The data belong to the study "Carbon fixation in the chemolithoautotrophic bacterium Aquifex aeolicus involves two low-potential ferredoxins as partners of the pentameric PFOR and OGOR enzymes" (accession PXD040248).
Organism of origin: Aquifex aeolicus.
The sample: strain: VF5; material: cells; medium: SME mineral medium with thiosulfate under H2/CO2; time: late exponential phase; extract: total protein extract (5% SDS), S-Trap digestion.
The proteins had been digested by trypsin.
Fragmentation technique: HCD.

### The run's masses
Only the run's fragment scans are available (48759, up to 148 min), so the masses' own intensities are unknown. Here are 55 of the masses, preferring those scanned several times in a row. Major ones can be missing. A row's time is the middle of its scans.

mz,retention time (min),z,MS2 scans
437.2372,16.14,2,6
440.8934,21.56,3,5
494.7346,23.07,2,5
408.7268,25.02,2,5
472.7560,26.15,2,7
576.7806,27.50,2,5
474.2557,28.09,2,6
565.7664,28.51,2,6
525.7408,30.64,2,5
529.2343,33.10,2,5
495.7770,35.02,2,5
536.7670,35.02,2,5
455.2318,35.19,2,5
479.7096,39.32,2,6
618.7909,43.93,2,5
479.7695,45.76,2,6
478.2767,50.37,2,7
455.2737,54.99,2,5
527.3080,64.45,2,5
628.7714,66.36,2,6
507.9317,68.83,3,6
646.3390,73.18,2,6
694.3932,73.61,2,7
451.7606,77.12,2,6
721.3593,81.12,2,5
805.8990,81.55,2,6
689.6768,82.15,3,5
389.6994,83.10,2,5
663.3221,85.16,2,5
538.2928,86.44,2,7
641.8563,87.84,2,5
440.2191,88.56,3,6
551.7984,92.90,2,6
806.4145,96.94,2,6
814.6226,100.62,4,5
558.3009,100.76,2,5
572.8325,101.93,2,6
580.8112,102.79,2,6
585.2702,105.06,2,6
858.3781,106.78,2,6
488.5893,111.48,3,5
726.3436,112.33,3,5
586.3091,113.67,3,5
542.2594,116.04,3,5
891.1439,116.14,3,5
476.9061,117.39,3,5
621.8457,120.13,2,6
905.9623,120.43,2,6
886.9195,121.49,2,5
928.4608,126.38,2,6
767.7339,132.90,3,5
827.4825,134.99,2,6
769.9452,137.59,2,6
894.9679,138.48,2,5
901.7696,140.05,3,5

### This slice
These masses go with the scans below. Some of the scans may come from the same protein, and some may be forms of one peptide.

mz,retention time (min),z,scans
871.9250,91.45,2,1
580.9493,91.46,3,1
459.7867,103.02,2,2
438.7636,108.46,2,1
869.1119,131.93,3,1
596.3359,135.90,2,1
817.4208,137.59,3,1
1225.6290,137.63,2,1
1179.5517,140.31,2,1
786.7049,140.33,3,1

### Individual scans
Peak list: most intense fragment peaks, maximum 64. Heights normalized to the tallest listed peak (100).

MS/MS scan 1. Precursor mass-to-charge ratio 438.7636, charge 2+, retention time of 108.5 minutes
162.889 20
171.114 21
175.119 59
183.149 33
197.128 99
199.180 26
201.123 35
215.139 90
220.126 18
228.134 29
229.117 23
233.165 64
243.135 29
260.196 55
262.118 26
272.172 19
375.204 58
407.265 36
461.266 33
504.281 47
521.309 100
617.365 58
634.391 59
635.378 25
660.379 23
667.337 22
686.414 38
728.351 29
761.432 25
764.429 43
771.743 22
Interpreted peaks:
m/z 215.139: a2
m/z 243.135: b2
m/z 260.196: y2
m/z 375.204: internal-INF
m/z 407.265: y3
m/z 504.281: y4-NH3
m/z 521.309: y4
m/z 617.365: y5-NH3
m/z 634.391: y5
First choice: ELINFLK
Chance of being right: 0.98

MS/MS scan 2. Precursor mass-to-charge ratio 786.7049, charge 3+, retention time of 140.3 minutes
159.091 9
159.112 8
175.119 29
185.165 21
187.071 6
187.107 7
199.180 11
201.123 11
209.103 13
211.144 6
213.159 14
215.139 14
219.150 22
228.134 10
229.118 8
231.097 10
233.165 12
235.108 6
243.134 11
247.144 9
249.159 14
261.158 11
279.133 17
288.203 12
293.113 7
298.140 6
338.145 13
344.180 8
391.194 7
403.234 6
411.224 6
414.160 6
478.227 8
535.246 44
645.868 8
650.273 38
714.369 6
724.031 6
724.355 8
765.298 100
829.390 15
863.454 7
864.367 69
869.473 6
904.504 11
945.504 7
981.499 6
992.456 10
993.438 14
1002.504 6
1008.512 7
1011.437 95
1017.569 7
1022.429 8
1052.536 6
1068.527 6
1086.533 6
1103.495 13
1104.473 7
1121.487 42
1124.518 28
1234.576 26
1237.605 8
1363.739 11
Interpreted peaks:
m/z 175.119: y1
m/z 185.165: a2
m/z 187.071: internal-GE
m/z 201.123: internal-SL
m/z 213.159: b2
m/z 215.139: internal-EI-CO
m/z 219.150: internal-FV-CO
m/z 229.118: internal-LD
m/z 233.165: internal-IF-CO
m/z 243.134: internal-EI
m/z 247.144: internal-FV
m/z 261.158: internal-IF
m/z 293.113: internal-YE
m/z 391.194: y3
m/z 478.227: y4
m/z 535.246: y5
m/z 650.273: y6
m/z 714.369: b7
m/z 765.298: y7
m/z 829.390: b8
m/z 864.367: y8
m/z 992.456: b9
m/z 1011.437: y9
m/z 1103.495: b10-H2O
m/z 1121.487: b10
m/z 1124.518: y10
m/z 1234.576: b11
m/z 1237.605: y11
First choice: VLDSLGEDYEIIFVDDGSTDR
Chance of being right: 0.99

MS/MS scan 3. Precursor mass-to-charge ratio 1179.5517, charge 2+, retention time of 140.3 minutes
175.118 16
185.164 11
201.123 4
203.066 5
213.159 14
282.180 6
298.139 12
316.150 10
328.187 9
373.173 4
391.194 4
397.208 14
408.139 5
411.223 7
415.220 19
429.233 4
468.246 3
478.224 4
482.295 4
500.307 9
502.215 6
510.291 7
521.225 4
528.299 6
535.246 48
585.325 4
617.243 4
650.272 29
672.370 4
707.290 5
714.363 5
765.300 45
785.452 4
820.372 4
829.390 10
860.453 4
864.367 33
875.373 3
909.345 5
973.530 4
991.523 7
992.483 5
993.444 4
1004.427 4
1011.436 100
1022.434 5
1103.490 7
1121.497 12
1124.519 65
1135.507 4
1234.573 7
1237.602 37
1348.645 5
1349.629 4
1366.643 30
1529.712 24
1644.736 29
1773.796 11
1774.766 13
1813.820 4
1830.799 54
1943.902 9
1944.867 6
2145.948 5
The same neutral mass as scan 2, in a different charge state and at about the same time. The peaks in common include scan 2's y4, y5, y6, y7, y8, y9, y10 and y11.
Interpreted peaks:
m/z 175.118: y1
m/z 185.164: a2
m/z 201.123: internal-SL
m/z 203.066: internal-DS
m/z 213.159: b2
m/z 298.139: internal-LDS-H2O
m/z 316.150: internal-LDS
m/z 328.187: b3
m/z 373.173: internal-DSLG
m/z 391.194: y3
m/z 397.208: b4-H2O
m/z 408.139: internal-EDY
m/z 415.220: b4
m/z 429.233: internal-LDSL
m/z 478.224: y4
m/z 500.307: a5
m/z 510.291: b5-H2O
m/z 521.225: internal-DYEI
m/z 528.299: b5
m/z 535.246: y5
m/z 585.325: b6
m/z 650.272: y6
m/z 714.363: b7
m/z 765.300: y7
m/z 829.390: b8
m/z 864.367: y8
m/z 1011.436: y9
m/z 1103.490: b10-H2O
m/z 1121.497: b10
m/z 1124.519: y10
m/z 1234.573: b11
m/z 1237.602: y11
m/z 1348.645: y12-H2O
m/z 1349.629: y12-NH3
m/z 1366.643: y12
m/z 1529.712: y13
m/z 1644.736: y14
m/z 1773.796: y15
m/z 1830.799: y16
m/z 1943.902: y17
m/z 2145.948: y19
First choice: VLDSLGEDYEIIFVDDGSTDR
Chance of being right: 0.99

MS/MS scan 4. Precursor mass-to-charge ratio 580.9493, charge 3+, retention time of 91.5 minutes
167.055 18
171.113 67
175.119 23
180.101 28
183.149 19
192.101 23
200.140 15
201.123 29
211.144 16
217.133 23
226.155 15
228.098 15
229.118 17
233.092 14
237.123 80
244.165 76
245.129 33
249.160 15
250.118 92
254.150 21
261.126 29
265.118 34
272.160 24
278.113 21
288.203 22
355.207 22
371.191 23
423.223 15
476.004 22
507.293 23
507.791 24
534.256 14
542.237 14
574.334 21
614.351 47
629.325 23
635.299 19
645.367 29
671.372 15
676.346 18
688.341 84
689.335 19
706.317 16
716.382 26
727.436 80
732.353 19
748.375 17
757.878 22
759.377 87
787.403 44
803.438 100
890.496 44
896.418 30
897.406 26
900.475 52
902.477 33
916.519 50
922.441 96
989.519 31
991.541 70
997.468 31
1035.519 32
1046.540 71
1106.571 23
Interpreted peaks:
m/z 200.140: y2-H2O
m/z 201.123: y2-NH3
m/z 250.118: a2
m/z 278.113: b2
m/z 355.207: y3
m/z 371.191: y7-H2O++
m/z 688.341: y6
m/z 706.317: b7
m/z 732.353: y14++
m/z 759.377: y7
m/z 922.441: y8
m/z 1035.519: y9
m/z 1106.571: y10
First choice: NYGQTAAIYAGFEHAK
Chance of being right: 0.90
Probably mixed in: GITYIQEIPK (2+), giving b2 171.113, y2 244.165, b3 272.160, y5 614.351, y6 727.436, y7 890.496, y8 991.541

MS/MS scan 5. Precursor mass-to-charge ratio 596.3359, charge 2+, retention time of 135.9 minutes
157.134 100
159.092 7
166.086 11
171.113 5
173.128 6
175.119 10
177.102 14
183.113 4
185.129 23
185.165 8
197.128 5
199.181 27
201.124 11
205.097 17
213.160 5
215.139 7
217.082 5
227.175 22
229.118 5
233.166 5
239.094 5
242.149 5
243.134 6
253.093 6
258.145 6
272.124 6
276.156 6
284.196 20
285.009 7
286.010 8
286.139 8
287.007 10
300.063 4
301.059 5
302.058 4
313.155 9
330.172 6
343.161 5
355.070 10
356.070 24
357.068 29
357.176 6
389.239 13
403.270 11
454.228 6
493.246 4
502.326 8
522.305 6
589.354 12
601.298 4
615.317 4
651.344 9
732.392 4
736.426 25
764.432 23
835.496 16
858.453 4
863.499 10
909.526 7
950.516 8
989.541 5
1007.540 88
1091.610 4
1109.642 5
Interpreted peaks:
m/z 157.134: a2
m/z 171.113: internal-IG
m/z 173.128: internal-SL-CO
m/z 183.113: internal-SL-H2O
m/z 185.129: b2
m/z 199.181: internal-LL-CO
m/z 201.124: internal-SL
m/z 215.139: internal-LE-CO
m/z 227.175: internal-LL
m/z 242.149: b3
m/z 243.134: internal-LE
m/z 258.145: y2-H2O
m/z 272.124: internal-GDV
m/z 276.156: y2
m/z 286.139: internal-IGD
m/z 357.176: b4
m/z 389.239: y3
m/z 502.326: y4
m/z 589.354: y5
m/z 736.426: y6
m/z 835.496: y7
m/z 950.516: y8
m/z 989.541: y9-H2O
m/z 1007.540: y9
First choice: AIGDVFSLLEK
Chance of being right: 0.99

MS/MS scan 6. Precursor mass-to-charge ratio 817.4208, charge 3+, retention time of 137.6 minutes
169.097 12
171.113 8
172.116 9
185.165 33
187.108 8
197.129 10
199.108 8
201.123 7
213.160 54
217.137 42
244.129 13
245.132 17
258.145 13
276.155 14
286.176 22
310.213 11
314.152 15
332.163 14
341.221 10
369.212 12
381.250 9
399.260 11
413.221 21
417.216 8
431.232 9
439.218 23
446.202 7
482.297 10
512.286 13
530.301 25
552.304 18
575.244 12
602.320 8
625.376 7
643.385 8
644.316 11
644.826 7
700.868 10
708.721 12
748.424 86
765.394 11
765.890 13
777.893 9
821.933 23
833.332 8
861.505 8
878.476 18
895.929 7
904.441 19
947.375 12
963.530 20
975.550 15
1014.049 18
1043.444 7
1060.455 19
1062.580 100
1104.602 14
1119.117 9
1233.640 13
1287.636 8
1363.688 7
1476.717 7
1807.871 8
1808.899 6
Interpreted peaks:
m/z 169.097: internal-PA
m/z 185.165: internal-VI-CO
m/z 187.108: internal-SV
m/z 197.129: internal-PV
m/z 201.123: internal-IS
m/z 213.160: internal-VI
m/z 217.137: a2
m/z 245.132: b2
m/z 258.145: y2-H2O
m/z 276.155: y2
m/z 286.176: internal-SVV
m/z 310.213: internal-VIP
m/z 314.152: b3-H2O
m/z 332.163: b3
m/z 381.250: internal-VIPA
m/z 399.260: internal-ISVV
m/z 413.221: b4-H2O
m/z 431.232: b4
m/z 439.218: y3
m/z 446.202: internal-PAYN
m/z 512.286: b5-H2O
m/z 530.301: b5
m/z 552.304: y4
m/z 575.244: internal-PAYNE
m/z 602.320: internal-PVLYE
m/z 625.376: b6-H2O
m/z 643.385: b6
m/z 748.424: y6
m/z 861.505: y7
m/z 895.929: y15-NH3++
m/z 904.441: y15++
m/z 975.550: y8
m/z 1104.602: y9
m/z 1233.640: y10
m/z 1476.717: y12
m/z 1807.871: y15
First choice: MISVVIPAYNEEENIPVLYEK
Chance of being right: 0.99

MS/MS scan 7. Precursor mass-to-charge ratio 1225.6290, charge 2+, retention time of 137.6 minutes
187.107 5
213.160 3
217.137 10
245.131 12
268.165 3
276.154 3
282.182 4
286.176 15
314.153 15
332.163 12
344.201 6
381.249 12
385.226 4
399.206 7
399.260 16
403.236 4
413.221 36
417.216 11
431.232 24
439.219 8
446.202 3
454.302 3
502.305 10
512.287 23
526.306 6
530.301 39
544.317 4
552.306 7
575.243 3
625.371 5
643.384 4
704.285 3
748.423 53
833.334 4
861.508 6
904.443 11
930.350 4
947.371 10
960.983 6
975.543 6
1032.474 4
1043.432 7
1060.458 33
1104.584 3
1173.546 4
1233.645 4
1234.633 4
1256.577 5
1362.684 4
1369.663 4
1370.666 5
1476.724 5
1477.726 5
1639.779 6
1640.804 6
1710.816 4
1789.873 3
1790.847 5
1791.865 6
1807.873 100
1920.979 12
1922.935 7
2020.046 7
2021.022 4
Same neutral mass as scan 6, at another charge and at about the same time. Recurring here: scan 6's y6, y7, y8, y9, y10, y12, y15 and y15++.
Interpreted peaks:
m/z 187.107: internal-SV
m/z 213.160: internal-VI
m/z 217.137: a2
m/z 245.131: b2
m/z 268.165: internal-SVV-H2O
m/z 276.154: y2
m/z 282.182: internal-IPA
m/z 286.176: internal-SVV
m/z 314.153: b3-H2O
m/z 332.163: b3
m/z 381.249: internal-VIPA
m/z 399.260: internal-ISVV
m/z 403.236: a4
m/z 413.221: b4-H2O
m/z 431.232: b4
m/z 439.219: y3
m/z 446.202: internal-PAYN
m/z 502.305: a5
m/z 512.287: b5-H2O
m/z 530.301: b5
m/z 552.306: y4
m/z 575.243: internal-PAYNE
m/z 625.371: b6-H2O
m/z 643.384: b6
m/z 704.285: internal-PAYNEE
m/z 748.423: y6
m/z 861.508: y7
m/z 904.443: y15++
m/z 960.983: y16++
m/z 975.543: y8
m/z 1104.584: y9
m/z 1233.645: y10
m/z 1362.684: y11
m/z 1476.724: y12
m/z 1477.726: y12 isotope
m/z 1639.779: y13
m/z 1710.816: y14
m/z 1789.873: y15-H2O
m/z 1790.847: y15-NH3
m/z 1791.865: y15-NH3 isotope
m/z 1807.873: y15
m/z 1920.979: y16
m/z 2020.046: y17
First choice: MISVVIPAYNEEENIPVLYEK
Chance of being right: 0.99

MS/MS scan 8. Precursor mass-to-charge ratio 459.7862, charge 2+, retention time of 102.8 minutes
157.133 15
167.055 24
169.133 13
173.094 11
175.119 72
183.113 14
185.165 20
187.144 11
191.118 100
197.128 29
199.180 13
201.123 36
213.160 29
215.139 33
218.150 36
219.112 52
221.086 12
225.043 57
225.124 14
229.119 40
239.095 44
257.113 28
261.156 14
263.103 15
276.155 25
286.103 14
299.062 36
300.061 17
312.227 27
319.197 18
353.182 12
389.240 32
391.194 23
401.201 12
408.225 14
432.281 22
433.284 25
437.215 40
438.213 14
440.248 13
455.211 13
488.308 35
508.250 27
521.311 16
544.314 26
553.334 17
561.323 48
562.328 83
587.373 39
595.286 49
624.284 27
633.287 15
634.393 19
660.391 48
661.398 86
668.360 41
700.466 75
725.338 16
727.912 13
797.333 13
Interpreted peaks:
m/z 191.118: a2
m/z 219.112: b2
m/z 276.155: y2
m/z 312.227: internal-LVV
m/z 389.240: y3
m/z 488.308: y4
m/z 587.373: y5
m/z 700.466: y6
First choice: AFLVVLEK
Chance of being right: 0.99
Probably mixed in: KPVDLDLSAFDR (3+), giving y1 175.119, y3 437.215, b4 440.248, y4 508.250, b5 553.334, y5 595.286, b6 668.360

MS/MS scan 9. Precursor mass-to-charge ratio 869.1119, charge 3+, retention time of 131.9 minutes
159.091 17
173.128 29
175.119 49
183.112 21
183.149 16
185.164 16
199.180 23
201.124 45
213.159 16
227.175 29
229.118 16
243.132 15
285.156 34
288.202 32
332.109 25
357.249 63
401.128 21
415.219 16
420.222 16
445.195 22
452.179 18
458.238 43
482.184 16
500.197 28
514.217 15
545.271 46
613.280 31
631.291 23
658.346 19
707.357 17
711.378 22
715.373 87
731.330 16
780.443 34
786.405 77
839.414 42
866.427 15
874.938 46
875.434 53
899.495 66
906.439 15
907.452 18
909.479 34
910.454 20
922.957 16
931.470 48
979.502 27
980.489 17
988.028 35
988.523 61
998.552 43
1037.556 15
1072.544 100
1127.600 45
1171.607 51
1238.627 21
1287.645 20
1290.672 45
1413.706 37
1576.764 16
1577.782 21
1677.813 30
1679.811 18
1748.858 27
Interpreted peaks:
m/z 173.128: a2
m/z 183.112: b2-H2O
m/z 185.164: internal-VI-CO
m/z 199.180: internal-IL-CO
m/z 201.124: b2
m/z 213.159: internal-VI
m/z 227.175: internal-IL
m/z 332.109: internal-SED
m/z 357.249: y3
m/z 415.219: internal-DSVI
m/z 445.195: b4
m/z 514.217: b5-H2O
m/z 613.280: b6-H2O
m/z 631.291: b6
m/z 707.357: y12++
m/z 780.443: y7
m/z 839.414: y14++
m/z 866.427: y15-NH3++
m/z 874.938: y15++
m/z 875.434: y15++ isotope
m/z 909.479: y8
m/z 922.957: y16-NH3++
m/z 931.470: y16++
m/z 979.502: y17-NH3++
m/z 988.028: y17++
m/z 988.523: y17++ isotope
m/z 1037.556: y18++
m/z 1072.544: y9
m/z 1171.607: y10
m/z 1413.706: y12
m/z 1576.764: y13
m/z 1677.813: y14
m/z 1679.811: b15-NH3
m/z 1748.858: y15
First choice: LSEDSVILATYNQVYEGTHQPIK
Chance of being right: 0.99
Probably mixed in: LGNYYEVLAGLSPGER (2+), giving y1 175.119, b3 285.156, y4 458.238, y5 545.271, y7 715.373, y8 786.405, y9 899.495, y11 1127.600, y12 1290.672

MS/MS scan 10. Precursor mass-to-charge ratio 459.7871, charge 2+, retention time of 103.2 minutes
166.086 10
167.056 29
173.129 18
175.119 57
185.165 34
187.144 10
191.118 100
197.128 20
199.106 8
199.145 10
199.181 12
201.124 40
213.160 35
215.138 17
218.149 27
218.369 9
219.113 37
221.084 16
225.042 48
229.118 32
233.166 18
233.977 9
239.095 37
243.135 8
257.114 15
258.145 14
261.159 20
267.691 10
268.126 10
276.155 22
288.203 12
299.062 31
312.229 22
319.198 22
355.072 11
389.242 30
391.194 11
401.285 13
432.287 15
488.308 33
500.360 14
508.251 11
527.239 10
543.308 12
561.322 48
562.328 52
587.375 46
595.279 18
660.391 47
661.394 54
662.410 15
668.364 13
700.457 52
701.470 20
The same precursor as scan 8 and at about the same time. Shared peaks include scan 8's b2, y2, y3, y4, y5 and y6.
Interpreted peaks:
m/z 191.118: a2
m/z 219.113: b2
m/z 258.145: y2-H2O
m/z 276.155: y2
m/z 312.229: internal-LVV
m/z 389.242: y3
m/z 488.308: y4
m/z 587.375: y5
m/z 700.457: y6
First choice: AFLVVLEK
Chance of being right: 0.99

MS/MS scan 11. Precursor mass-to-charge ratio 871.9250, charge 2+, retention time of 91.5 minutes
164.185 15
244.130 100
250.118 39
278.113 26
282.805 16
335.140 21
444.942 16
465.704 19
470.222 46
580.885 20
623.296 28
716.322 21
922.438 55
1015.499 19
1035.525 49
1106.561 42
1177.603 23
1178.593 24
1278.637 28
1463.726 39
Interpreted peaks:
m/z 244.130: internal-TAA
m/z 250.118: a2
m/z 278.113: b2
m/z 922.438: y8
m/z 1035.525: y9
m/z 1106.561: y10
m/z 1177.603: y11
m/z 1278.637: y12
m/z 1463.726: y14
First choice: NYGQTAAIYAGFEHAK selected as M+2
Chance of being right: 0.90

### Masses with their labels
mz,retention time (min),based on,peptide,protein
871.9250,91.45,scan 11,NYGQTAAIYAGFEHAK selected as M+2,dmt
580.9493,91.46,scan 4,NYGQTAAIYAGFEHAK,dmt
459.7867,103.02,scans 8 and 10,AFLVVLEK,ago
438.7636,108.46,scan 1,ELINFLK,ago
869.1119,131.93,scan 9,LSEDSVILATYNQVYEGTHQPIK,ago
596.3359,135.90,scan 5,AIGDVFSLLEK,ago
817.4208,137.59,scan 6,MISVVIPAYNEEENIPVLYEK,dmt
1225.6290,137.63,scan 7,MISVVIPAYNEEENIPVLYEK,dmt
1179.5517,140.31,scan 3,VLDSLGEDYEIIFVDDGSTDR,dmt
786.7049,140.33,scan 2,VLDSLGEDYEIIFVDDGSTDR,dmt

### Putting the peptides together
- Scans 1, 5, 8, 9 and 10: 4 peptides of Protein argonaute (ago, O67434). These scans cover residues 239-246, 375-381, 547-557 and 620-642 of its 706 residues.
- Scans 2, 3, 4, 6, 7 and 11: 3 peptides of Dolichol-phosphate mannosyltransferase (dmt, O67737). These scans cover residues 1-21, 25-45 and 68-83 of its 322 residues.